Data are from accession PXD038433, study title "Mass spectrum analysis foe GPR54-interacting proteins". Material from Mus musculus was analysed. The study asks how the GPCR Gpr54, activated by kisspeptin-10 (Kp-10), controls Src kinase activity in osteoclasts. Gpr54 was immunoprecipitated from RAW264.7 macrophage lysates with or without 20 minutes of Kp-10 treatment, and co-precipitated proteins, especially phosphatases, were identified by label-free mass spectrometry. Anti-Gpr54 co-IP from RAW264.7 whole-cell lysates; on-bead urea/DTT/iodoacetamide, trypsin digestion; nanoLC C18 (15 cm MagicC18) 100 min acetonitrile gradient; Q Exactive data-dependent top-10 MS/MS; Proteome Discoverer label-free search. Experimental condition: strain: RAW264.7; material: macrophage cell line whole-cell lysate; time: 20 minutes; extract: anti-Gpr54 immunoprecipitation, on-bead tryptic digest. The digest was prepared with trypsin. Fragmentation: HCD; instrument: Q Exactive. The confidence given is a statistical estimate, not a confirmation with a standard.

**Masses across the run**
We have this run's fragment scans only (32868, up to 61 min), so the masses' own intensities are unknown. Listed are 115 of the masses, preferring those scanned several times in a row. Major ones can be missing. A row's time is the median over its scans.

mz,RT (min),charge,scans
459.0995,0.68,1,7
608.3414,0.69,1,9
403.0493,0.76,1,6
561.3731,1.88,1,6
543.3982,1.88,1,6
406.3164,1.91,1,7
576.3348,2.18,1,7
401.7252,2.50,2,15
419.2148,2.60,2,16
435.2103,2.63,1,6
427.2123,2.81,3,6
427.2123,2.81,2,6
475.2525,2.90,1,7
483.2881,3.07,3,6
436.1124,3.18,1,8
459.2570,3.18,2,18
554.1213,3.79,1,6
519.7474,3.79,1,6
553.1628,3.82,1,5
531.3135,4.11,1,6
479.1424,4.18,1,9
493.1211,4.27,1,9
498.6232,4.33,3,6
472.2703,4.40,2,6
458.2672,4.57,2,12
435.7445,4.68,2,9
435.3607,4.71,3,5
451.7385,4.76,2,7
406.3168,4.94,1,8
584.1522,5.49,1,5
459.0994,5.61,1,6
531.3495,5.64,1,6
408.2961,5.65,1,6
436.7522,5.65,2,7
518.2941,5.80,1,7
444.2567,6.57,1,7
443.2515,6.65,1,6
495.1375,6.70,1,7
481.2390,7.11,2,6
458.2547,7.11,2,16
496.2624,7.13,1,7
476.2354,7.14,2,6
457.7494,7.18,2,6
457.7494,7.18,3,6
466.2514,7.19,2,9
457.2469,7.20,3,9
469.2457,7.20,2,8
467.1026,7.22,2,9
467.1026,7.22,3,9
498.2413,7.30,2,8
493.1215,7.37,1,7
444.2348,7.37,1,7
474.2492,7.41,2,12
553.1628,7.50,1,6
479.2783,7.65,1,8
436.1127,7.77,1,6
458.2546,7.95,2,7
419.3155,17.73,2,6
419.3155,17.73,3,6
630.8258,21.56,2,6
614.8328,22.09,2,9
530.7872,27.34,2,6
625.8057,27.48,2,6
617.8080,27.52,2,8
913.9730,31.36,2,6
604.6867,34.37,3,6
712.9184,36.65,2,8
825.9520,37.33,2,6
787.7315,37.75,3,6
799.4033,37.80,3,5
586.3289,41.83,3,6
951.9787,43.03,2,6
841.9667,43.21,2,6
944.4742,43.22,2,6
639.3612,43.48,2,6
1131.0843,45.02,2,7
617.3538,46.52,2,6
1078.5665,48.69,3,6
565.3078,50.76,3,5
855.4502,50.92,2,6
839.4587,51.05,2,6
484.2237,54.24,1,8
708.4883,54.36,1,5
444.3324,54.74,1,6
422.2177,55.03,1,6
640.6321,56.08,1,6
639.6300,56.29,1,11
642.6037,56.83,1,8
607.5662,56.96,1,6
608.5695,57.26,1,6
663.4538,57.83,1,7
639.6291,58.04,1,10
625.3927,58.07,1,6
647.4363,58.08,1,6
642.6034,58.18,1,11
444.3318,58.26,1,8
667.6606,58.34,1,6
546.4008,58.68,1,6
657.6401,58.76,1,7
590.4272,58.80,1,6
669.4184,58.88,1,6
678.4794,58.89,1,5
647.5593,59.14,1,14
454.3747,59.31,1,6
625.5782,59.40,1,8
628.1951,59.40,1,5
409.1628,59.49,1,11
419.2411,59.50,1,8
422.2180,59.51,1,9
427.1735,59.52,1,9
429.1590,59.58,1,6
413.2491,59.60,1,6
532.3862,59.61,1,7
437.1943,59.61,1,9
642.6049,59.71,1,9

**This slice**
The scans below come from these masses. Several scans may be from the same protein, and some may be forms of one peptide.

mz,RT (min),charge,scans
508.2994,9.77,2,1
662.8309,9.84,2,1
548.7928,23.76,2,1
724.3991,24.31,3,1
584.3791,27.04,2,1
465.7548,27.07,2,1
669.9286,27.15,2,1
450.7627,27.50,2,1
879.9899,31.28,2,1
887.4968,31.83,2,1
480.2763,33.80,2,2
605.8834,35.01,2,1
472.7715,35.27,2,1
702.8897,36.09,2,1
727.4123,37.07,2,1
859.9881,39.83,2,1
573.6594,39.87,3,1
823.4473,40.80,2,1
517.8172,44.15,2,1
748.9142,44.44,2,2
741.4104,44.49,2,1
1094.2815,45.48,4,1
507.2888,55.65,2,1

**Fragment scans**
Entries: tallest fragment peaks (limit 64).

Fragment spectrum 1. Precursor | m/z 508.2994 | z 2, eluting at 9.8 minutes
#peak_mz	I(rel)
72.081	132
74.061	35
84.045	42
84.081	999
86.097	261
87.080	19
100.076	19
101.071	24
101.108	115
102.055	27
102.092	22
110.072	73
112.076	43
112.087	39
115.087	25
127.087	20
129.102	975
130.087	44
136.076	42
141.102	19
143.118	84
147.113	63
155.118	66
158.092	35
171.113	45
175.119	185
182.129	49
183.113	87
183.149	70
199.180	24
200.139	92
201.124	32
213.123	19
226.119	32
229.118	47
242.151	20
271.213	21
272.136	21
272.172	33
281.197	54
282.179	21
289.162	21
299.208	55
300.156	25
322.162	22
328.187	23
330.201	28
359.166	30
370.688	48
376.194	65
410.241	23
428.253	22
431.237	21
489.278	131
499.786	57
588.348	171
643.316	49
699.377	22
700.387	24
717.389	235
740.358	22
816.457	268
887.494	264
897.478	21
Peak identities:
m/z 175.119: y1 +R
m/z 289.162: y2 +N
m/z 376.194: y3 +S
m/z 489.278: y4 +I
m/z 588.348: y5 +V
m/z 717.389: y6 +E
m/z 816.457: y7 +V
m/z 887.494: y8 +A
m/z 200.139: b2 +KA
m/z 299.208: b3 +V
m/z 428.253: b4 +E
m/z 158.092: y1-NH3
m/z 272.136: y2-NH3
m/z 359.166: y3-NH3
m/z 699.377: y6-H2O
m/z 182.129: b2-H2O
m/z 183.113: b2-NH3
m/z 281.197: b3-H2O
m/z 282.179: b3-NH3
m/z 410.241: b4-H2O
m/z 101.108: a1
m/z 271.213: a3
m/z 499.786: parent-NH3²⁺
m/z 143.118: internal-AV-CO
m/z 171.113: internal-AV
m/z 201.124: internal-IS
m/z 229.118: internal-VE
m/z 300.156: internal-AVE
m/z 328.187: internal-VEV
m/z 72.081: imm(V)
m/z 84.045: imm(E-H2O)
m/z 84.081: imm(K-NH3)
m/z 86.097: imm(L/I)
m/z 102.055: imm(E)
m/z 112.087: imm(R-NH3)
Interpretation: KAVEVISNR (prob. 99%)
Protein: Ribosomal L1 domain-containing protein 1 (Rsl1d1, Q8BVY0)

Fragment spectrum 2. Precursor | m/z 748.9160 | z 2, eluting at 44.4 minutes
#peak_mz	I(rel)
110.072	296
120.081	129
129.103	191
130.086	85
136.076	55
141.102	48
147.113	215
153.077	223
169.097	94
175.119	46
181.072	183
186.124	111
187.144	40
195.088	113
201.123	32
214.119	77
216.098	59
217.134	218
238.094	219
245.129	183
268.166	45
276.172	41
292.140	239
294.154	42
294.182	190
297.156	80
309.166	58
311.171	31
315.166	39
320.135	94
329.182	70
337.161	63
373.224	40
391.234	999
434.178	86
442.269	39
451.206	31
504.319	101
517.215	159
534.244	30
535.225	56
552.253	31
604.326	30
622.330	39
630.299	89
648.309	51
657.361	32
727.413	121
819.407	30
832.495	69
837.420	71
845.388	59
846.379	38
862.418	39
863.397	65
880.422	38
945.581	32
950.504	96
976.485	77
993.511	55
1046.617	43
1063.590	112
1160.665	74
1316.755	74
Peak identities:
m/z 147.113: y1 +K
m/z 294.182: y2 +F
m/z 391.234: y3 +P
m/z 504.319: y4 +I
m/z 832.495: y7 +SQI
m/z 945.581: y8 +I
m/z 1046.617: y9 +T
m/z 1160.665: y10 +N
m/z 1316.755: y12 +GV
m/z 181.072: b1 +[Carbamyl]-H
m/z 238.094: b2 +G
m/z 337.161: b3 +V
m/z 451.206: b4 +N
m/z 552.253: b5 +T
m/z 880.422: b8 +ISQ
m/z 993.511: b9 +I
m/z 129.103: y1-H2O
m/z 130.086: y1-NH3
m/z 276.172: y2-H2O
m/z 373.224: y3-H2O
m/z 434.178: b4-NH3
m/z 534.244: b5-H2O
m/z 535.225: b5-NH3
m/z 648.309: b6-NH3
m/z 862.418: b8-H2O
m/z 863.397: b8-NH3
m/z 976.485: b9-NH3
m/z 153.077: a1
m/z 309.166: a3
m/z 186.124: internal-VN-CO
m/z 201.123: internal-IS
m/z 214.119: internal-VN
m/z 216.098: internal-NT
m/z 217.134: internal-PF-CO
m/z 245.129: internal-PF
m/z 297.156: internal-VNT-H2O
m/z 311.171: internal-NTI-H2O
m/z 315.166: internal-VNT
m/z 329.182: internal-NTI
m/z 442.269: internal-ISQI
m/z 110.072: imm(H)
m/z 120.081: imm(F)
Interpretation: [Carbamyl]-HGVNTISQIIPFK (prob. 90%)
Protein: Ribosomal L1 domain-containing protein 1 (Rsl1d1, Q8BVY0)

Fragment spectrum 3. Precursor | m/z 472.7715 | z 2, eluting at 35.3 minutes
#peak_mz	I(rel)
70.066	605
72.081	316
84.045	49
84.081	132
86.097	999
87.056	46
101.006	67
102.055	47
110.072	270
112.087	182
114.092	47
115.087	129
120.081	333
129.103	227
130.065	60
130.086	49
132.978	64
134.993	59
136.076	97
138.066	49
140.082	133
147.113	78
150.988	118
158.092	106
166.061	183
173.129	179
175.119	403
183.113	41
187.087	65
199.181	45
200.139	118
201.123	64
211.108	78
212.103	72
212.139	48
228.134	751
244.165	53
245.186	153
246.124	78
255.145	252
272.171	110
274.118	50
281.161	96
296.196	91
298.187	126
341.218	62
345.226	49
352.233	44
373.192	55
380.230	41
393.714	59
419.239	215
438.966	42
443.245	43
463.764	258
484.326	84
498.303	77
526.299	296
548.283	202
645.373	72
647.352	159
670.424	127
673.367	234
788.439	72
Peak identities:
m/z 175.119: y1 +R
m/z 272.171: y2 +P
m/z 419.239: y3 +F
m/z 548.283: y4 +E
m/z 647.352: y5 +V
m/z 298.187: b2 +[Formyl]-LR
m/z 526.299: b4 +VE
m/z 673.367: b5 +F
m/z 158.092: y1-NH3
m/z 255.145: y2-NH3
m/z 393.714: y6-NH3²⁺
m/z 281.161: b2-NH3
m/z 380.230: b3-NH3
m/z 114.092: a1
m/z 498.303: a4
m/z 645.373: a5
m/z 463.764: parent-H2O²⁺
m/z 70.066: imm(P)
m/z 72.081: imm(V)
m/z 84.045: imm(E-H2O)
m/z 86.097: imm(L/I)
m/z 102.055: imm(E)
m/z 112.087: imm(R-NH3)
m/z 120.081: imm(F)
Interpretation: [Formyl]-LRVEFPR (prob. 85%)
Protein: Serine/arginine-rich splicing factor 1 (Srsf1, Q6PDM2) (or a close relative)

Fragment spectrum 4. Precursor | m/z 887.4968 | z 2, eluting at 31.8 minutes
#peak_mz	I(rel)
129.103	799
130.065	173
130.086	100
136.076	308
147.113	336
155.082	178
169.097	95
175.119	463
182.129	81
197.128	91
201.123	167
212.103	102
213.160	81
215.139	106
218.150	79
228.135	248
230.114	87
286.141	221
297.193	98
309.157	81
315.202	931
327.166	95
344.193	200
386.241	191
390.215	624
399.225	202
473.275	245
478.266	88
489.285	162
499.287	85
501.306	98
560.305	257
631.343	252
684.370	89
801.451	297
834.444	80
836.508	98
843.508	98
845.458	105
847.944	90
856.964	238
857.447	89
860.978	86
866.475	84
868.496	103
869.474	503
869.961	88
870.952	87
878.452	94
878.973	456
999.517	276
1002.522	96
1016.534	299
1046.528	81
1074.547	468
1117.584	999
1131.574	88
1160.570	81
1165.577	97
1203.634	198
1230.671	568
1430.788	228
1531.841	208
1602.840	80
Peak identities:
m/z 147.113: y1 +K
m/z 218.150: y2 +A
m/z 315.202: y3 +P
m/z 386.241: y4 +A
m/z 473.275: y5 +S
m/z 560.305: y6 +S
m/z 631.343: y7 +A
m/z 801.451: y9 +GL
m/z 1016.534: y11 +QS
m/z 1117.584: y12 +T
m/z 1230.671: y13 +L
m/z 1430.788: y15 +SL
m/z 1531.841: y16 +T
m/z 344.193: b3 +[Carbamyl]-KAT
m/z 129.103: y1-H2O
m/z 130.086: y1-NH3
m/z 201.123: y2-NH3
m/z 297.193: y3-H2O
m/z 999.517: y11-NH3
m/z 327.166: b3-NH3
m/z 868.496: b8-H2O
m/z 869.474: b8-NH3
m/z 478.266: b9-H2O²⁺
m/z 878.973: parent-NH3²⁺
m/z 169.097: internal-AP
m/z 197.128: internal-LT-H2O
m/z 212.103: internal-TQ-H2O
m/z 215.139: internal-LT
m/z 230.114: internal-TQ
Interpretation: [Carbamyl]-KATSLLTQSGLASSAPAK (prob. 45%) / K[Carbamyl]ATSLLTQSGLASSAPAK (prob. 40%)
Same sequence; the site is what is uncertain.
Protein: Ribosomal L1 domain-containing protein 1 (Rsl1d1, Q8BVY0)

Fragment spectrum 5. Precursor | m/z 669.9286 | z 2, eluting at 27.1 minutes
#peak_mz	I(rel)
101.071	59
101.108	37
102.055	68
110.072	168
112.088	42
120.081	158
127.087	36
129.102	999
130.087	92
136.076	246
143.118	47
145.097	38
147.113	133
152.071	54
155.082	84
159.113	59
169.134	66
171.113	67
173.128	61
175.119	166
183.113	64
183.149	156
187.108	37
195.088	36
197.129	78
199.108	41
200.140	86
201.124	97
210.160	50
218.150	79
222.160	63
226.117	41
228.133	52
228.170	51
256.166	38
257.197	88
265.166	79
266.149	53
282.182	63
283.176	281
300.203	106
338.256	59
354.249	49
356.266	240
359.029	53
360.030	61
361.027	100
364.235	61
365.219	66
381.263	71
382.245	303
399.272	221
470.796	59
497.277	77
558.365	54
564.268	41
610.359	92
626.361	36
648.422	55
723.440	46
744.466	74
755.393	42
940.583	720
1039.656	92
Peak identities:
m/z 147.113: y1 +K
m/z 218.150: y2 +A
m/z 558.365: y5 +NLL
m/z 744.466: y7 +SV
m/z 940.583: y9 +PV
m/z 470.796: y9²⁺
m/z 1039.656: y10 +V
m/z 300.203: b2 +K[Carbamyl]K
m/z 399.272: b3 +V
m/z 129.102: y1-H2O
m/z 130.087: y1-NH3
m/z 200.140: y2-H2O
m/z 201.124: y2-NH3
m/z 283.176: b2-NH3
m/z 381.263: b3-H2O
m/z 382.245: b3-NH3
m/z 610.359: internal-PVSVNL
m/z 101.108: imm(K)
Interpretation: K[Carbamyl]KVPVSVNLLAK (prob. 50%) / [Carbamyl]-KKVPVSVNLLAK (prob. 35%) / KK[Carbamyl]VPVSVNLLAK (prob. 5%)
Same sequence; the site is what is uncertain.
Protein: Ribosomal L1 domain-containing protein 1 (Rsl1d1, Q8BVY0)

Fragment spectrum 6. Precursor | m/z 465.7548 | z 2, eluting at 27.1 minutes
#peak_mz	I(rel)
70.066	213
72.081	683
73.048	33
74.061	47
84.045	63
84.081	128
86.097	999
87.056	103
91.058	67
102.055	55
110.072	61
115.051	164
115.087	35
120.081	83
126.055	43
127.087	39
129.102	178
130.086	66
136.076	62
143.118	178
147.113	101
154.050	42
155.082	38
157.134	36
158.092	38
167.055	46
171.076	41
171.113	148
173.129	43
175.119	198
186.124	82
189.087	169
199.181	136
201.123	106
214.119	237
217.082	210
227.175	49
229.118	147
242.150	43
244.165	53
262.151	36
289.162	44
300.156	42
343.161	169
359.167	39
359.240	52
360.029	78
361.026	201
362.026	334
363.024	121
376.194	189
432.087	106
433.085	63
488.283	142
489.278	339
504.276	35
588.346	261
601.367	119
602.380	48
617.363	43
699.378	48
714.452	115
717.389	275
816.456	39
Relative to scan 1, this peptide measures about 85.09 Da lighter. Recurring here: scan 1's y1, y2, y3, y4, y5, y6 and y7. Moved by the same mass: that scan's b2 to 115.051 (b1 here), b3 to 214.119 (b2 here), b4 to 343.161 (b3 here).
Peak identities:
m/z 175.119: y1 +R
m/z 289.162: y2 +N
m/z 376.194: y3 +S
m/z 489.278: y4 +I
m/z 588.346: y5 +V
m/z 717.389: y6 +E
m/z 816.456: y7 +V
m/z 115.051: b1 +[Carbamyl]-A
m/z 214.119: b2 +V
m/z 343.161: b3 +E
m/z 158.092: y1-NH3
m/z 359.167: y3-NH3
m/z 699.378: y6-H2O
m/z 87.056: a1
m/z 186.124: a2
m/z 173.129: internal-IS-CO
m/z 201.123: internal-IS
m/z 229.118: internal-VE
m/z 72.081: imm(V)
m/z 84.045: imm(E-H2O)
m/z 86.097: imm(L/I)
m/z 102.055: imm(E)
Interpretation: [Carbamyl]-AVEVISNR (prob. 90%)
Protein: Ribosomal L1 domain-containing protein 1 (Rsl1d1, Q8BVY0)

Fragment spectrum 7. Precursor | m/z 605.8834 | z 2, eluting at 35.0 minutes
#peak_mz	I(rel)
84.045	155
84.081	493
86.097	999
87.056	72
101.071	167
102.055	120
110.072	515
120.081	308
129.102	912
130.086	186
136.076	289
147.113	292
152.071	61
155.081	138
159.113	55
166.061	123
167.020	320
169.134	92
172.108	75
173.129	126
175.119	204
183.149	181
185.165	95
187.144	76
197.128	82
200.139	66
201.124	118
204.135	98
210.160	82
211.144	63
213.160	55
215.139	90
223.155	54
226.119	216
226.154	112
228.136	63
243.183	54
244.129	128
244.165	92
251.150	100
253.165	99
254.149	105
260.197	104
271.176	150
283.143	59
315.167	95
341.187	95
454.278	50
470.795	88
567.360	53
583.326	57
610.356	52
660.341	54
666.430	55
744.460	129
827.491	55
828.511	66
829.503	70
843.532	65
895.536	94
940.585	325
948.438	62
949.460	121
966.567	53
Peak identities:
m/z 147.113: y1 +K
m/z 744.460: y7
m/z 843.532: y8 +V
m/z 940.585: y9 +P
m/z 470.795: y9²⁺
m/z 172.108: b1 +[Carbamyl]-K
m/z 271.176: b2 +V
m/z 129.102: y1-H2O
m/z 130.086: y1-NH3
m/z 200.139: y2-H2O
m/z 201.124: y2-NH3
m/z 253.165: b2-H2O
m/z 254.149: b2-NH3
m/z 243.183: a2
m/z 610.356: internal-PVSVNL
m/z 84.081: imm(K-NH3)
m/z 86.097: imm(L/I)
m/z 87.056: imm(N)
Interpretation: [Carbamyl]-KVPVSVNLLAK (prob. 80%) / K[Carbamyl]VPVSVNLLAK (prob. 10%)
Same sequence; the site is what is uncertain.
Protein: Ribosomal L1 domain-containing protein 1 (Rsl1d1, Q8BVY0)

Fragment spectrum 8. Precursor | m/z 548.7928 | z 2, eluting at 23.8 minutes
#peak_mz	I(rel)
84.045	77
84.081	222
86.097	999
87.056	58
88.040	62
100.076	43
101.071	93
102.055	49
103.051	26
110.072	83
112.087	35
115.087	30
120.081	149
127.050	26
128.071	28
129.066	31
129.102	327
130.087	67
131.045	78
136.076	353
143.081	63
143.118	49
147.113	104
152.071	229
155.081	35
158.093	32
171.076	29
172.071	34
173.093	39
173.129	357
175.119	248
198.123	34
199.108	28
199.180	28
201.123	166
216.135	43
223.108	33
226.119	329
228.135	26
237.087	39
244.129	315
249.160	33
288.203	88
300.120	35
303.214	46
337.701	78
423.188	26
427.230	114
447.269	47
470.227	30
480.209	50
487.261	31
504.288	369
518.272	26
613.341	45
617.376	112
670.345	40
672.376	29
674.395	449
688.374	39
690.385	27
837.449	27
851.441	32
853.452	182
Peak identities:
m/z 175.119: y1 +R
m/z 303.214: y2 +K
m/z 690.385: y7
m/z 853.452: y8 +Y
m/z 427.230: y8²⁺
m/z 131.045: b1 +[Carbamyl]-S
m/z 244.129: b2 +L
m/z 158.093: y1-NH3
m/z 672.376: y7-H2O
m/z 226.119: b2-H2O
m/z 103.051: a1
m/z 216.135: a2
m/z 84.081: imm(K-NH3)
m/z 86.097: imm(L/I)
m/z 112.087: imm(R-NH3)
m/z 136.076: imm(Y)
Interpretation: [Carbamyl]-SLYGVGSSKR (prob. 85%)
Protein: Keratin, type II cytoskeletal 6A (Krt6a, P50446) (or a close relative), a common contaminant

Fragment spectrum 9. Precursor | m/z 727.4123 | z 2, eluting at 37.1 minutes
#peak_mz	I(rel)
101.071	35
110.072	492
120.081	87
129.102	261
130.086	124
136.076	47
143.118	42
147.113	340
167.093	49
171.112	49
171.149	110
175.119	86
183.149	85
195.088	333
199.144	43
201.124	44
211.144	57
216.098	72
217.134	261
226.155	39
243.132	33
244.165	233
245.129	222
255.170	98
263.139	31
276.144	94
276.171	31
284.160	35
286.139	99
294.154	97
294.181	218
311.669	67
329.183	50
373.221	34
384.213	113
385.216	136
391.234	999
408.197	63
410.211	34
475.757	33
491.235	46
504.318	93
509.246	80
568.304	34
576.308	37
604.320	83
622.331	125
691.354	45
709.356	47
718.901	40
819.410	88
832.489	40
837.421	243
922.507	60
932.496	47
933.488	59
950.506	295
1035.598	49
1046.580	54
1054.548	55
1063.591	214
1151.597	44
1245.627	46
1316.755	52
Against scan 2, the neutral mass is about 43.01 Da lighter. Recurring here: that scan's y1, y2, y3, y4, y7 and y12. Shifted by that mass: that scan's b2 to 195.088, b3 to 294.154, b4 to 408.197, b5 to 509.246, b8 to 837.421.
Peak identities:
m/z 147.113: y1 +K
m/z 294.181: y2 +F
m/z 391.234: y3 +P
m/z 504.318: y4 +I
m/z 832.489: y7 +SQI
m/z 1316.755: y12
m/z 195.088: b2 +HG
m/z 294.154: b3 +V
m/z 408.197: b4 +N
m/z 509.246: b5 +T
m/z 622.331: b6 +I
m/z 311.669: b6²⁺
m/z 709.356: b7 +S
m/z 837.421: b8 +Q
m/z 950.506: b9 +I
m/z 475.757: b9²⁺
m/z 1063.591: b10 +I
m/z 129.102: y1-H2O
m/z 130.086: y1-NH3
m/z 276.171: y2-H2O
m/z 373.221: y3-H2O
m/z 276.144: b3-H2O
m/z 491.235: b5-H2O
m/z 604.320: b6-H2O
m/z 691.354: b7-H2O
m/z 819.410: b8-H2O
m/z 410.211: b8-H2O²⁺
m/z 932.496: b9-H2O
m/z 167.093: a2
m/z 922.507: a9
m/z 1035.598: a10
m/z 718.901: parent-NH3²⁺
m/z 183.149: internal-IP-CO
m/z 201.124: internal-IS
m/z 211.144: internal-IP
m/z 216.098: internal-NT
m/z 217.134: internal-PF-CO
m/z 245.129: internal-PF
m/z 329.183: internal-NTI
m/z 101.071: imm(Q)
m/z 110.072: imm(H)
m/z 120.081: imm(F)
Interpretation: HGVNTISQIIPFK (prob. 99%)
Protein: Ribosomal L1 domain-containing protein 1 (Rsl1d1, Q8BVY0)

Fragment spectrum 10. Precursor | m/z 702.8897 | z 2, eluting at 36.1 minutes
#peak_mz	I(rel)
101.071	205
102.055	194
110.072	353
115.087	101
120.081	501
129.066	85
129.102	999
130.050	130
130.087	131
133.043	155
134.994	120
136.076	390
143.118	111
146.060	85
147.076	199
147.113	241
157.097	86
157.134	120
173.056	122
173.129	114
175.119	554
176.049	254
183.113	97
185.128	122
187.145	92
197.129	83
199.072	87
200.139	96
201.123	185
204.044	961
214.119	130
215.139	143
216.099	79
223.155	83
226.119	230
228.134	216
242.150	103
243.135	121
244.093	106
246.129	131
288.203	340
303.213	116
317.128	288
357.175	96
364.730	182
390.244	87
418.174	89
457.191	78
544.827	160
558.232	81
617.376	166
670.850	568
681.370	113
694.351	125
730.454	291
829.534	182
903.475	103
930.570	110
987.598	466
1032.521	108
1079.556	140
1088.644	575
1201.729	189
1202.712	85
Peak identities:
m/z 175.119: y1 +R
m/z 303.213: y2 +K
m/z 390.244: y3 +S
m/z 617.376: y5 +NI
m/z 730.454: y6 +L
m/z 829.534: y7 +V
m/z 930.570: y8 +T
m/z 987.598: y9 +G
m/z 1088.644: y10 +T
m/z 544.827: y10²⁺
m/z 1201.729: y11 +I
m/z 204.044: b1 +[Carbamyl]-C[Carbamidomethyl]
m/z 317.128: b2 +I
m/z 418.174: b3 +T
m/z 457.191: b4-H2O
m/z 558.232: b5-H2O
m/z 176.049: a1
m/z 133.043: imm(C(cam))
Interpretation: [Carbamyl]-C[Carbamidomethyl]ITGTVLNISKR (prob. 90%)
Protein: Ribosomal L1 domain-containing protein 1 (Rsl1d1, Q8BVY0)

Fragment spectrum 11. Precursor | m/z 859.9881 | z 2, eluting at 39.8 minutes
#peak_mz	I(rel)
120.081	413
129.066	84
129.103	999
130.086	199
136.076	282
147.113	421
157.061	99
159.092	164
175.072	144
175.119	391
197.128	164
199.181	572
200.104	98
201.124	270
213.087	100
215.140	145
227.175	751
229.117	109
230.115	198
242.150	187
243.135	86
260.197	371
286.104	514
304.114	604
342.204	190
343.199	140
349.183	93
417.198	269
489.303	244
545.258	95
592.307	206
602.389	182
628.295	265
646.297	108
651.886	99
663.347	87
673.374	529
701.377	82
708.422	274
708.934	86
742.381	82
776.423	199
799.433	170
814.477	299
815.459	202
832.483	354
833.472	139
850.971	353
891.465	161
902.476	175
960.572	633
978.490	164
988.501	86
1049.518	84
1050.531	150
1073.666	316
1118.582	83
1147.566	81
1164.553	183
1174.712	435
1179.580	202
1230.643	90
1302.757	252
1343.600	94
Peak identities:
m/z 147.113: y1 +K
m/z 260.197: y2 +I
m/z 489.303: y4 +TQ
m/z 602.389: y5 +L
m/z 832.483: y7 +TE
m/z 960.572: y8 +K
m/z 1073.666: y9 +I
m/z 1174.712: y10 +T
m/z 1302.757: y11 +Q
m/z 651.886: y11²⁺
m/z 708.422: y12²⁺ +L
m/z 175.072: b2 +SS
m/z 304.114: b3 +E
m/z 417.198: b4 +L
m/z 545.258: b5 +Q
m/z 646.297: b6 +T
m/z 1230.643: b11
m/z 129.103: y1-H2O
m/z 130.086: y1-NH3
m/z 814.477: y7-H2O
m/z 815.459: y7-NH3
m/z 157.061: b2-H2O
m/z 286.104: b3-H2O
m/z 628.295: b6-H2O
m/z 850.971: parent-H2O²⁺
m/z 197.128: internal-TI-H2O
m/z 215.140: internal-TI
m/z 230.115: internal-QT
m/z 242.150: internal-LQ
m/z 243.135: internal-EL
m/z 343.199: internal-LQT
Interpretation: SSELQTIKTELTQIK (prob. 99%)
Protein: RNA-binding protein Raly (Raly, Q64012)

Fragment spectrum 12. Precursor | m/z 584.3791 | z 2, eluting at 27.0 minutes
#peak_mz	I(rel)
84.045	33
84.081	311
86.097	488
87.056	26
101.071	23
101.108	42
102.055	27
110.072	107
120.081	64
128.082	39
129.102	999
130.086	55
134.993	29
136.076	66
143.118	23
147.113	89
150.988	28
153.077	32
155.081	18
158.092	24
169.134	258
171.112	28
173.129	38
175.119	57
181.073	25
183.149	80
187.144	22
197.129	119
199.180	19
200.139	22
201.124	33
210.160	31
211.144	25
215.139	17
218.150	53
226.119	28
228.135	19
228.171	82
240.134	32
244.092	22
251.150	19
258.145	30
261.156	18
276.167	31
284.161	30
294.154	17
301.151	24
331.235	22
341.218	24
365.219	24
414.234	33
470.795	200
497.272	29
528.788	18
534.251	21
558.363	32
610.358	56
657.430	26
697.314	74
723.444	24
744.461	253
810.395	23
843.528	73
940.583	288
Peak identities:
m/z 147.113: y1 +K
m/z 218.150: y2 +A
m/z 331.235: y3 +L
m/z 558.363: y5 +NL
m/z 657.430: y6 +V
m/z 744.461: y7 +S
m/z 843.528: y8 +V
m/z 940.583: y9 +P
m/z 470.795: y9²⁺
m/z 228.171: b2 +KV
m/z 129.102: y1-H2O
m/z 130.086: y1-NH3
m/z 200.139: y2-H2O
m/z 201.124: y2-NH3
m/z 210.160: b2-H2O
m/z 211.144: b2-NH3
m/z 101.108: a1
m/z 284.161: internal-PVS
m/z 301.151: internal-SVN
m/z 341.218: internal-NLL
m/z 414.234: internal-SVNL
m/z 497.272: internal-PVSVN
m/z 610.358: internal-PVSVNL
m/z 84.081: imm(K-NH3)
m/z 86.097: imm(L/I)
m/z 87.056: imm(N)
Interpretation: KVPVSVNLLAK (prob. 99%)
Protein: Ribosomal L1 domain-containing protein 1 (Rsl1d1, Q8BVY0)

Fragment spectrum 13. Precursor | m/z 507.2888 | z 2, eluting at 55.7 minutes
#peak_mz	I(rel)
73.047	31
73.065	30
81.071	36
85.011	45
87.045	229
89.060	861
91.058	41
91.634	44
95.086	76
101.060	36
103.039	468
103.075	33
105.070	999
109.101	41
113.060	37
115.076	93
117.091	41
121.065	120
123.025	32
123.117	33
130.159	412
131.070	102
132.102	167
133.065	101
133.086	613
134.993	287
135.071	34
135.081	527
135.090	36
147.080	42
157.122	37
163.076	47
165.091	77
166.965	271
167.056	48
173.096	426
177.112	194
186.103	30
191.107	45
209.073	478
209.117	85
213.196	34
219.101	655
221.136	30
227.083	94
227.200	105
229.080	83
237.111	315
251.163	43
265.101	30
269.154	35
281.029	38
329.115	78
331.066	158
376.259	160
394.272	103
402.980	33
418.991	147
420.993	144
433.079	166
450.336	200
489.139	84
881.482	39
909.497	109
Peak identities: no ion series assigned
Interpretation: not identified

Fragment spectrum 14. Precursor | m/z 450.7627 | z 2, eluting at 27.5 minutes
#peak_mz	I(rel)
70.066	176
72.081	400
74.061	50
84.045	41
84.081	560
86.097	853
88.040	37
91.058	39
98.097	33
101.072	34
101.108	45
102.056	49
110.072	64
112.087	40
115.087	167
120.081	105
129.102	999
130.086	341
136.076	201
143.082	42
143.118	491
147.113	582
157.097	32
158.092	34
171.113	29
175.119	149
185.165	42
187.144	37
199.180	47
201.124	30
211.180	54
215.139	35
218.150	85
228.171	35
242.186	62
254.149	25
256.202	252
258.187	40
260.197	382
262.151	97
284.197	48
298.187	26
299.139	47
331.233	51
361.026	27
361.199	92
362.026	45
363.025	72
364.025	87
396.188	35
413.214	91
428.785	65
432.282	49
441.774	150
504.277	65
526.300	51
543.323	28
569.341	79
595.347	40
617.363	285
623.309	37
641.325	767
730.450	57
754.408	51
Peak identities:
m/z 147.113: y1 +K
m/z 260.197: y2 +L
m/z 298.187: b2 +[Formyl]-IR
m/z 413.214: b3 +D
m/z 526.300: b4 +I
m/z 641.325: b5 +D
m/z 754.408: b6 +L
m/z 129.102: y1-H2O
m/z 130.086: y1-NH3
m/z 242.186: y2-H2O
m/z 396.188: b3-NH3
m/z 623.309: b5-H2O
m/z 84.081: imm(K-NH3)
m/z 86.097: imm(L/I)
m/z 88.040: imm(D)
m/z 101.108: imm(K)
m/z 112.087: imm(R-NH3)
Interpretation: [Formyl]-IRDIDLK (prob. 80%)
Protein: Serine/arginine-rich splicing factor 1 (Srsf1, Q6PDM2) (or a close relative), if the peptide is right

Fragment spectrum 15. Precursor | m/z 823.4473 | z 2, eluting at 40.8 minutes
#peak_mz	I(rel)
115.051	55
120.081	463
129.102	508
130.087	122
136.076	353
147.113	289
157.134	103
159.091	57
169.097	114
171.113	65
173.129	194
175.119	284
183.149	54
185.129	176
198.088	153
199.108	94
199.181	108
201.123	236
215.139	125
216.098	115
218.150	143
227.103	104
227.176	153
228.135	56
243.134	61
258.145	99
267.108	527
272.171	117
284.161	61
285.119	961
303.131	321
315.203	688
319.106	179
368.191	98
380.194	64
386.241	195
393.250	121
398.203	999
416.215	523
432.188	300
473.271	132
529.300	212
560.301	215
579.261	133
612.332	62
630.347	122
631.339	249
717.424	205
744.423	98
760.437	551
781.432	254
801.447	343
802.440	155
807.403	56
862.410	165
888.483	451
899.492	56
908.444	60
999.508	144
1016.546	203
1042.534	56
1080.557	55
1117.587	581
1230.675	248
Peak identities:
m/z 147.113: y1 +K
m/z 218.150: y2 +A
m/z 315.203: y3 +P
m/z 386.241: y4 +A
m/z 473.271: y5 +S
m/z 560.301: y6 +S
m/z 631.339: y7 +A
m/z 744.423: y8 +L
m/z 801.447: y9 +G
m/z 888.483: y10 +S
m/z 1016.546: y11 +Q
m/z 1117.587: y12 +T
m/z 1230.675: y13 +L
m/z 115.051: b1 +[Carbamyl]-A
m/z 216.098: b2 +T
m/z 303.131: b3 +S
m/z 416.215: b4 +L
m/z 529.300: b5 +L
m/z 630.347: b6 +T
m/z 129.102: y1-H2O
m/z 130.087: y1-NH3
m/z 201.123: y2-NH3
m/z 999.508: y11-NH3
m/z 198.088: b2-H2O
m/z 285.119: b3-H2O
m/z 398.203: b4-H2O
m/z 612.332: b6-H2O
m/z 157.134: internal-LA-CO
m/z 169.097: internal-AP
m/z 171.113: internal-GL
m/z 185.129: internal-LA
m/z 199.181: internal-LL-CO
m/z 215.139: internal-LT
m/z 227.176: internal-LL
m/z 258.145: internal-SGL
Interpretation: [Carbamyl]-ATSLLTQSGLASSAPAK (prob. 90%)
Protein: Ribosomal L1 domain-containing protein 1 (Rsl1d1, Q8BVY0)

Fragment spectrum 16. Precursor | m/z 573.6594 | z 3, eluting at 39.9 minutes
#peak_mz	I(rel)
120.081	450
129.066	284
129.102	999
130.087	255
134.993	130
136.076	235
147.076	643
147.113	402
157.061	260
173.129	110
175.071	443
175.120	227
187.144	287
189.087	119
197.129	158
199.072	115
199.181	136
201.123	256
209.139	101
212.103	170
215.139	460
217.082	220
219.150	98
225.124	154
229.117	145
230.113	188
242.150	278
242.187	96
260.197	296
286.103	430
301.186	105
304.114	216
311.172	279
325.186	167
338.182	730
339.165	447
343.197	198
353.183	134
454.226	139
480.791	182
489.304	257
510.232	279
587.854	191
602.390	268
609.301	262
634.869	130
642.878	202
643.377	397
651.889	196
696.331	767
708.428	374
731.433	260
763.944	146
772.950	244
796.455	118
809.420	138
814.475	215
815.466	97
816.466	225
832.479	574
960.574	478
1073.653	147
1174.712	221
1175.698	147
Same neutral mass as scan 11, at another charge and at about the same time. The peaks in common include that scan's y4, y5, y7, y8, y9, y10, y11²⁺ and y12²⁺.
Peak identities:
m/z 147.113: y1 +K
m/z 260.197: y2 +I
m/z 489.304: y4 +TQ
m/z 602.390: y5 +L
m/z 731.433: y6 +E
m/z 832.479: y7 +T
m/z 960.574: y8 +K
m/z 480.791: y8²⁺
m/z 1073.653: y9 +I
m/z 1174.712: y10 +T
m/z 587.854: y10²⁺
m/z 651.889: y11²⁺ +Q
m/z 708.428: y12²⁺ +L
m/z 772.950: y13²⁺ +E
m/z 816.466: y14²⁺ +S
m/z 175.071: b2 +SS
m/z 304.114: b3 +E
m/z 129.102: y1-H2O
m/z 130.087: y1-NH3
m/z 242.187: y2-H2O
m/z 814.475: y7-H2O
m/z 642.878: y11-H2O²⁺
m/z 643.377: y11-NH3²⁺
m/z 763.944: y13-H2O²⁺
m/z 157.061: b2-H2O
m/z 286.103: b3-H2O
m/z 147.076: a2
m/z 187.144: internal-TI-CO
m/z 189.087: internal-SE-CO
m/z 197.129: internal-TI-H2O
m/z 199.072: internal-SE-H2O
m/z 212.103: internal-QT-H2O
m/z 215.139: internal-TI
m/z 217.082: internal-SE
m/z 230.113: internal-QT
m/z 242.150: internal-LQ
m/z 325.186: internal-LQT-H2O
m/z 343.197: internal-LQT
Interpretation: SSELQTIKTELTQIK (prob. 99%)
Protein: RNA-binding protein Raly (Raly, Q64012)

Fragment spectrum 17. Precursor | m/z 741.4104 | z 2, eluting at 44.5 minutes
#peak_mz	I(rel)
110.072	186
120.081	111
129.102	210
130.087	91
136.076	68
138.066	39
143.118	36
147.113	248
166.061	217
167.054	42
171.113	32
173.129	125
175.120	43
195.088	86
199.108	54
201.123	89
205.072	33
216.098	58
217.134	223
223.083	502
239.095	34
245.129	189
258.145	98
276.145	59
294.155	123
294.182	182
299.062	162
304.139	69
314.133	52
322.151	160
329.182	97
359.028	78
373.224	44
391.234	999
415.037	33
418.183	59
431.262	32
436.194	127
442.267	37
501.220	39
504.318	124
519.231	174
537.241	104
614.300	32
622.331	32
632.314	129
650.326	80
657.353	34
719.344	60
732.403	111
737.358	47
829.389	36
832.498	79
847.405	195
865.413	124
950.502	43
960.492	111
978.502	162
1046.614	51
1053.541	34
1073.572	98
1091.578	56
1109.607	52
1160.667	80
Relative to scan 9, this peptide measures about 28.00 Da heavier. The peaks in common include that scan's y1, y2, y3, y4 and y7. Moved by the same mass: scan 9's b2 to 223.083, b3 to 322.151, b4 to 436.194, b5 to 537.241, b6 to 650.326.
Peak identities:
m/z 147.113: y1 +K
m/z 294.182: y2 +F
m/z 391.234: y3 +P
m/z 504.318: y4 +I
m/z 832.498: y7 +SQI
m/z 1160.667: y10 +NTI
m/z 166.061: b1 +[Formyl]-H
m/z 223.083: b2 +G
m/z 322.151: b3 +V
m/z 436.194: b4 +N
m/z 537.241: b5 +T
m/z 650.326: b6 +I
m/z 737.358: b7 +S
m/z 865.413: b8 +Q
m/z 978.502: b9 +I
m/z 1091.578: b10 +I
m/z 129.102: y1-H2O
m/z 130.087: y1-NH3
m/z 373.224: y3-H2O
m/z 205.072: b2-H2O
m/z 304.139: b3-H2O
m/z 418.183: b4-H2O
m/z 519.231: b5-H2O
m/z 632.314: b6-H2O
m/z 719.344: b7-H2O
m/z 847.405: b8-H2O
m/z 960.492: b9-H2O
m/z 1073.572: b10-H2O
m/z 138.066: a1
m/z 195.088: a2
m/z 294.155: a3
m/z 622.331: a6
m/z 950.502: a9
m/z 732.403: parent-H2O²⁺
m/z 173.129: internal-IS-CO
m/z 201.123: internal-IS
m/z 216.098: internal-NT
m/z 217.134: internal-PF-CO
m/z 245.129: internal-PF
m/z 329.182: internal-NTI
m/z 442.267: internal-ISQI
m/z 110.072: imm(H)
m/z 120.081: imm(F)
Interpretation: [Formyl]-HGVNTISQIIPFK (prob. 80%)
Protein: Ribosomal L1 domain-containing protein 1 (Rsl1d1, Q8BVY0), if the peptide is right

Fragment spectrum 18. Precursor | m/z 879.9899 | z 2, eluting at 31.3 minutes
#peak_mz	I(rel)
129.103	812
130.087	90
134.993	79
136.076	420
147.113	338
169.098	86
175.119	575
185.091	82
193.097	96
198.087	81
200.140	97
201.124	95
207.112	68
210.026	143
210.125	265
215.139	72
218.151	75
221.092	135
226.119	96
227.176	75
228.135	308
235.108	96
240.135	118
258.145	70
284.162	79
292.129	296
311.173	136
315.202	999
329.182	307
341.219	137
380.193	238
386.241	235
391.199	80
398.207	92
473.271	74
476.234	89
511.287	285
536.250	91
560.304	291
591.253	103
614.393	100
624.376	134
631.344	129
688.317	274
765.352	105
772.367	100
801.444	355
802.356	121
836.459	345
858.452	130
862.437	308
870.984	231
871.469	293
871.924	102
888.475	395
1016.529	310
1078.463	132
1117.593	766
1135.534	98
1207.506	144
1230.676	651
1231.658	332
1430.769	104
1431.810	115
Relative to scan 15, this peptide measures about 113.09 Da heavier. Shared peaks include scan 15's y5, y6, y7, y9, y10, y11, y12 and y13. Shifted by that mass: scan 15's b1 to 228.135 (b2 here), b2 to 329.182 (b3 here).
Peak identities:
m/z 147.113: y1 +K
m/z 218.151: y2 +A
m/z 315.202: y3 +P
m/z 386.241: y4 +A
m/z 473.271: y5 +S
m/z 560.304: y6 +S
m/z 631.344: y7 +A
m/z 801.444: y9 +GL
m/z 888.475: y10 +S
m/z 1016.529: y11 +Q
m/z 1117.593: y12 +T
m/z 1230.676: y13 +L
m/z 1430.769: y15 +SL
m/z 228.135: b2 +K[Formyl]A
m/z 329.182: b3 +T
m/z 130.087: y1-NH3
m/z 201.124: y2-NH3
m/z 210.125: b2-H2O
m/z 311.173: b3-H2O
m/z 398.207: b4-H2O
m/z 511.287: b5-H2O
m/z 624.376: b6-H2O
m/z 129.103: a1
m/z 200.140: a2
m/z 870.984: parent-H2O²⁺
m/z 871.469: parent-NH3²⁺
m/z 169.098: internal-AP
m/z 215.139: internal-LT
m/z 227.176: internal-LL
m/z 240.135: internal-APA
m/z 258.145: internal-SGL
Interpretation: K[Formyl]ATSLLTQSGLASSAPAK (prob. 60%) / [Formyl]-KATSLLTQSGLASSAPAK (prob. 30%)
Same sequence; the site is what is uncertain.
Protein: Ribosomal L1 domain-containing protein 1 (Rsl1d1, Q8BVY0)

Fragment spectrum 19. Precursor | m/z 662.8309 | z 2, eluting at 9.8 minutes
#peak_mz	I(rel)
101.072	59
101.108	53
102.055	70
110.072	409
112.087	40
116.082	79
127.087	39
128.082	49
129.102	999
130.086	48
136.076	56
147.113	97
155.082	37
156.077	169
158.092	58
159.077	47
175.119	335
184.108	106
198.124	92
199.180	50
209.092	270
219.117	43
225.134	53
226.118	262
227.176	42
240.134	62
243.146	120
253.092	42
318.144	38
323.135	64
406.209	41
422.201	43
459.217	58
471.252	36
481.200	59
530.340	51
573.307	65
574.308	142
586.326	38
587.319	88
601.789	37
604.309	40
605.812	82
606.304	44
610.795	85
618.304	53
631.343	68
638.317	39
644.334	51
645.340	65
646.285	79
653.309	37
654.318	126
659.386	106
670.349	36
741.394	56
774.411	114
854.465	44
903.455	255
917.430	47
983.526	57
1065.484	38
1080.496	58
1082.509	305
Peak identities:
m/z 175.119: y1 +R
m/z 530.340: y4 +INK
m/z 659.386: y5 +E
m/z 774.411: y6 +D
m/z 903.455: y7 +E
m/z 422.201: b3 +[Carbamyl]-SKY
m/z 158.092: y1-NH3
m/z 654.318: parent-NH3²⁺
m/z 101.108: imm(K)
m/z 102.055: imm(E)
m/z 112.087: imm(R-NH3)
m/z 136.076: imm(Y)
Interpretation: [Carbamyl]-SKYEDEINKR (prob. 75%) / SK[Carbamyl]YEDEINKR (prob. 10%)
Same sequence; the site is what is uncertain.
Protein: Keratin, type II cytoskeletal 6A (Krt6a, P50446) (or a close relative), a common contaminant

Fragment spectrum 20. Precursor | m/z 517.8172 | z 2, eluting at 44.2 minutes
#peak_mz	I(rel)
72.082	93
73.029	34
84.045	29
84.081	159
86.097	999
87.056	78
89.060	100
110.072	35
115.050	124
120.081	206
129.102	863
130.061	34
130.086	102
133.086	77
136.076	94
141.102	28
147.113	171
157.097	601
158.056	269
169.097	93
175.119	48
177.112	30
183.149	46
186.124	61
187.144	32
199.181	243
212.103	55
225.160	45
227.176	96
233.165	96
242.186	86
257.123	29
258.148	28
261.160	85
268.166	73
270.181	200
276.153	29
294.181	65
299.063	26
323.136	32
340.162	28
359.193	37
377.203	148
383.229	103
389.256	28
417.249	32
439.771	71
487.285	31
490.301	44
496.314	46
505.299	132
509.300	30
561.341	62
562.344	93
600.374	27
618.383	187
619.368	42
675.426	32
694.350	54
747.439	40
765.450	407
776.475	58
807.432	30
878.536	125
Peak identities:
m/z 147.113: y1 +K
m/z 276.153: y2 +E
m/z 377.203: y3 +T
m/z 505.299: y4 +K
m/z 618.383: y5 +L
m/z 765.450: y6 +F
m/z 383.229: y6²⁺
m/z 878.536: y7 +L
m/z 439.771: y7²⁺
m/z 157.097: b1 +[Carbamyl]-L
m/z 270.181: b2 +L
m/z 417.249: b3 +F
m/z 130.086: y1-NH3
m/z 258.148: y2-H2O
m/z 359.193: y3-H2O
m/z 487.285: y4-H2O
m/z 600.374: y5-H2O
m/z 747.439: y6-H2O
m/z 129.102: a1
m/z 242.186: a2
m/z 389.256: a3
m/z 509.300: parent-NH3²⁺
m/z 233.165: internal-LF-CO
m/z 261.160: internal-LF
m/z 490.301: internal-FLKT
m/z 84.045: imm(E-H2O)
m/z 84.081: imm(K-NH3)
m/z 86.097: imm(L/I)
m/z 120.081: imm(F)
Interpretation: [Carbamyl]-LLFLKTEK (prob. 90%)
Protein: Ribosomal L1 domain-containing protein 1 (Rsl1d1, Q8BVY0)

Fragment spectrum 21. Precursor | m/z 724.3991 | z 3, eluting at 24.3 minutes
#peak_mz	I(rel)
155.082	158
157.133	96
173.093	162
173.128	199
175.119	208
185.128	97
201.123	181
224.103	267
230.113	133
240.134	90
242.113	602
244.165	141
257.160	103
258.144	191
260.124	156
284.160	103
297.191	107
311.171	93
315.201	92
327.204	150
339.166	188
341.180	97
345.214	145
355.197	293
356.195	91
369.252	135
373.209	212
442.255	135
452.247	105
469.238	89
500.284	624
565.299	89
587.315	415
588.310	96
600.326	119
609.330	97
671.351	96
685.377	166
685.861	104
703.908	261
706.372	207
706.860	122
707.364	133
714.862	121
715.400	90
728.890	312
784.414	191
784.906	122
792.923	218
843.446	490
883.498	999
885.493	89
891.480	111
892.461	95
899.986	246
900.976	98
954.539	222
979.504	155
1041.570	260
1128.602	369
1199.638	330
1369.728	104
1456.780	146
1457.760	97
Peak identities:
m/z 500.284: y5
m/z 587.315: y6 +S
m/z 883.498: y9 +PAK
m/z 442.255: y9²⁺
m/z 954.539: y10 +A
m/z 1041.570: y11 +S
m/z 1128.602: y12 +S
m/z 1199.638: y13 +A
m/z 600.326: y13²⁺
m/z 685.377: y15²⁺ +GL
m/z 728.890: y16²⁺ +S
m/z 843.446: y18²⁺ +TQ
m/z 899.986: y19²⁺ +L
m/z 173.093: b2 +AT
m/z 260.124: b3 +S
m/z 373.209: b4 +L
m/z 715.400: b7 +LTQ
m/z 257.160: y2-H2O
m/z 258.144: y2-NH3
m/z 891.480: y19-NH3²⁺
m/z 155.082: b2-H2O
m/z 242.113: b3-H2O
m/z 355.197: b4-H2O
m/z 784.414: b8-H2O
m/z 345.214: a4
m/z 157.133: internal-LA-CO
m/z 173.128: internal-SL-CO
m/z 185.128: internal-LA
m/z 201.123: internal-SL
m/z 230.113: internal-TQ
m/z 240.134: internal-APA
m/z 297.191: internal-PAK
Interpretation: ATSLLTQSGLASSAPAKSPGAQK (prob. 99%)
Protein: Ribosomal L1 domain-containing protein 1 (Rsl1d1, Q8BVY0)

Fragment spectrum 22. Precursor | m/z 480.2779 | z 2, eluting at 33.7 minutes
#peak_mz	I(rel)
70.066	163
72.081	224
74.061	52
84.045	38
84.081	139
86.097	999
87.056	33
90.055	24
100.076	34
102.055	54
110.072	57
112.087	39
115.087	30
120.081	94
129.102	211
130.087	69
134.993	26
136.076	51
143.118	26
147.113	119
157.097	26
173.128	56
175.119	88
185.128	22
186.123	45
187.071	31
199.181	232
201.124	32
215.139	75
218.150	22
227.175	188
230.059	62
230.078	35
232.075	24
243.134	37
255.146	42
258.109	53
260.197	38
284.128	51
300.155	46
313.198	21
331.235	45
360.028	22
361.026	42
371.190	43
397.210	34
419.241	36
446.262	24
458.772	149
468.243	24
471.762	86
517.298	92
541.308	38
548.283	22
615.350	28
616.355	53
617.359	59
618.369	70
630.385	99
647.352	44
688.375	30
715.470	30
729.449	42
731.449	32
Compared with scan 3, this peptide measures about 15.01 Da heavier. Recurring here: scan 3's y1, y3, y4 and y5. Shifted by that mass: that scan's b2 to 313.198, b4 to 541.308, b5 to 688.375.
Peak identities:
m/z 175.119: y1 +R
m/z 419.241: y3 +FP
m/z 548.283: y4 +E
m/z 647.352: y5 +V
m/z 157.097: b1 +[Carbamyl]-L
m/z 313.198: b2 +R
m/z 541.308: b4 +VE
m/z 688.375: b5 +F
m/z 255.146: y2-NH3
m/z 129.102: a1
m/z 471.762: parent-NH3²⁺
m/z 70.066: imm(P)
m/z 72.081: imm(V)
m/z 84.045: imm(E-H2O)
m/z 86.097: imm(L/I)
m/z 102.055: imm(E)
m/z 112.087: imm(R-NH3)
m/z 120.081: imm(F)
Interpretation: [Carbamyl]-LRVEFPR (prob. 65%)
Protein: Serine/arginine-rich splicing factor 1 (Srsf1, Q6PDM2) (or a close relative), if the peptide is right

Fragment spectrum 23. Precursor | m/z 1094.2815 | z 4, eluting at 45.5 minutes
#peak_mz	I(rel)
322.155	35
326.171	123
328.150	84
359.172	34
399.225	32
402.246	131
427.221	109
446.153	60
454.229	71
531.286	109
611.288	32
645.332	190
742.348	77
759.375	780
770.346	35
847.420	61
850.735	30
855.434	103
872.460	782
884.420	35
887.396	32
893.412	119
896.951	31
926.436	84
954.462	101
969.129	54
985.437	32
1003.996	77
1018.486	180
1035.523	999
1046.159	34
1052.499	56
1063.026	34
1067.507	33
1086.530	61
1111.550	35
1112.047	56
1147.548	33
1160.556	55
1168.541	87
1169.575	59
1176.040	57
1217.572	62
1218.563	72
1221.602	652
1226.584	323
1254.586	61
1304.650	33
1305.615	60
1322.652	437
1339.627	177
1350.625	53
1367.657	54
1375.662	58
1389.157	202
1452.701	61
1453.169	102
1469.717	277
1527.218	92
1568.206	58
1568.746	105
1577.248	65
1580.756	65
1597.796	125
Peak identities:
m/z 402.246: y3 +QVR
m/z 531.286: y4 +E
m/z 645.332: y5 +N
m/z 759.375: y6 +N
m/z 872.460: y7 +I
m/z 1035.523: y8 +Y
m/z 1221.602: y9 +W
m/z 1322.652: y10 +T
m/z 1469.717: y11 +F
m/z 1597.796: y12 +Q
m/z 847.420: b15²⁺
m/z 896.951: b16²⁺ +V
m/z 954.462: b17²⁺ +D
m/z 1003.996: b18²⁺ +V
m/z 1111.550: b20²⁺ +SQ
m/z 1226.584: b22²⁺ +DD
m/z 1339.627: b24²⁺ +PE
m/z 1389.157: b25²⁺ +V
m/z 1453.169: b26²⁺ +Q
m/z 1577.248: b28²⁺ +FT
m/z 742.348: y6-NH3
m/z 855.434: y7-NH3
m/z 1018.486: y8-NH3
m/z 1304.650: y10-H2O
m/z 1305.615: y10-NH3
m/z 1452.701: y11-NH3
m/z 1580.756: y12-NH3
m/z 1176.040: y19-NH3²⁺
m/z 1160.556: b21-NH3²⁺
m/z 1217.572: b22-H2O²⁺
m/z 1568.206: b28-H2O²⁺
m/z 1568.746: b28-NH3²⁺
m/z 326.171: internal-PEV
m/z 328.150: internal-TPE
m/z 427.221: internal-TPEV
m/z 446.153: internal-SQDD
m/z 454.229: internal-PEVQ
m/z 1112.047: b20²⁺ isotope
Interpretation: DTLMISRTPEVTC[Trioxidation]VVVDVSQDDPEVQFTWYINNEQVR (prob. 30%)

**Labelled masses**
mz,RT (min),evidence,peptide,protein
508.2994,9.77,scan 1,KAVEVISNR,Rsl1d1
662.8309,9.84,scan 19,[Carbamyl]-SKYEDEINKR (site uncertain),"Krt6a (or a close relative), a contaminant"
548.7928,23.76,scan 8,[Carbamyl]-SLYGVGSSKR,"Krt6a (or a close relative), a contaminant"
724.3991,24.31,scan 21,ATSLLTQSGLASSAPAKSPGAQK,Rsl1d1
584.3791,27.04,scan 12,KVPVSVNLLAK,Rsl1d1
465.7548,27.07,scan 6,[Carbamyl]-AVEVISNR,Rsl1d1
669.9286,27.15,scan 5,K[Carbamyl]KVPVSVNLLAK (site uncertain),Rsl1d1
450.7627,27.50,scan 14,[Formyl]-IRDIDLK (uncertain),"Srsf1 (or a close relative), if the peptide is right"
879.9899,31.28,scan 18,K[Formyl]ATSLLTQSGLASSAPAK (site uncertain),Rsl1d1
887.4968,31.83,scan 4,[Carbamyl]-KATSLLTQSGLASSAPAK (site uncertain),Rsl1d1
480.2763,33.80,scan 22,[Carbamyl]-LRVEFPR (uncertain),"Srsf1 (or a close relative), if the peptide is right"
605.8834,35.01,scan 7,[Carbamyl]-KVPVSVNLLAK (site uncertain),Rsl1d1
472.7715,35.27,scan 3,[Formyl]-LRVEFPR,Srsf1 (or a close relative)
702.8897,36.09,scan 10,[Carbamyl]-C[Carbamidomethyl]ITGTVLNISKR,Rsl1d1
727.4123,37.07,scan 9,HGVNTISQIIPFK,Rsl1d1
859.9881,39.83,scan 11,SSELQTIKTELTQIK,Raly
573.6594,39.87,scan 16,SSELQTIKTELTQIK,Raly
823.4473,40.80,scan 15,[Carbamyl]-ATSLLTQSGLASSAPAK,Rsl1d1
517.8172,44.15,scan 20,[Carbamyl]-LLFLKTEK,Rsl1d1
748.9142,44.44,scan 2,[Carbamyl]-HGVNTISQIIPFK,Rsl1d1
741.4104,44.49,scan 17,[Formyl]-HGVNTISQIIPFK (uncertain),"Rsl1d1, if the peptide is right"
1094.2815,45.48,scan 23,DTLMISRTPEVTC[Trioxidation]VVVDVSQDDPEVQFTWYINNEQVR (only a guess),-
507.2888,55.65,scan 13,not assigned,-

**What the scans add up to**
- Scans 1, 2, 4, 5, 6, 7, 9, 10, 12, 15, 18, 20 and 21: 10 peptides of Ribosomal L1 domain-containing protein 1 (Rsl1d1, Q8BVY0). These scans cover residues 38-46, 120-132, 176-187, 196-207, 249-256 and 308-331 of its 452 residues. Scan 17 may belong here too.
- Scans 8 and 19: 2 peptides of Keratin, type II cytoskeletal 6A (Krt6a, P50446), a common contaminant. These scans cover residues 58-67 and 240-249 of its 553 residues. Each could also come from a close relative.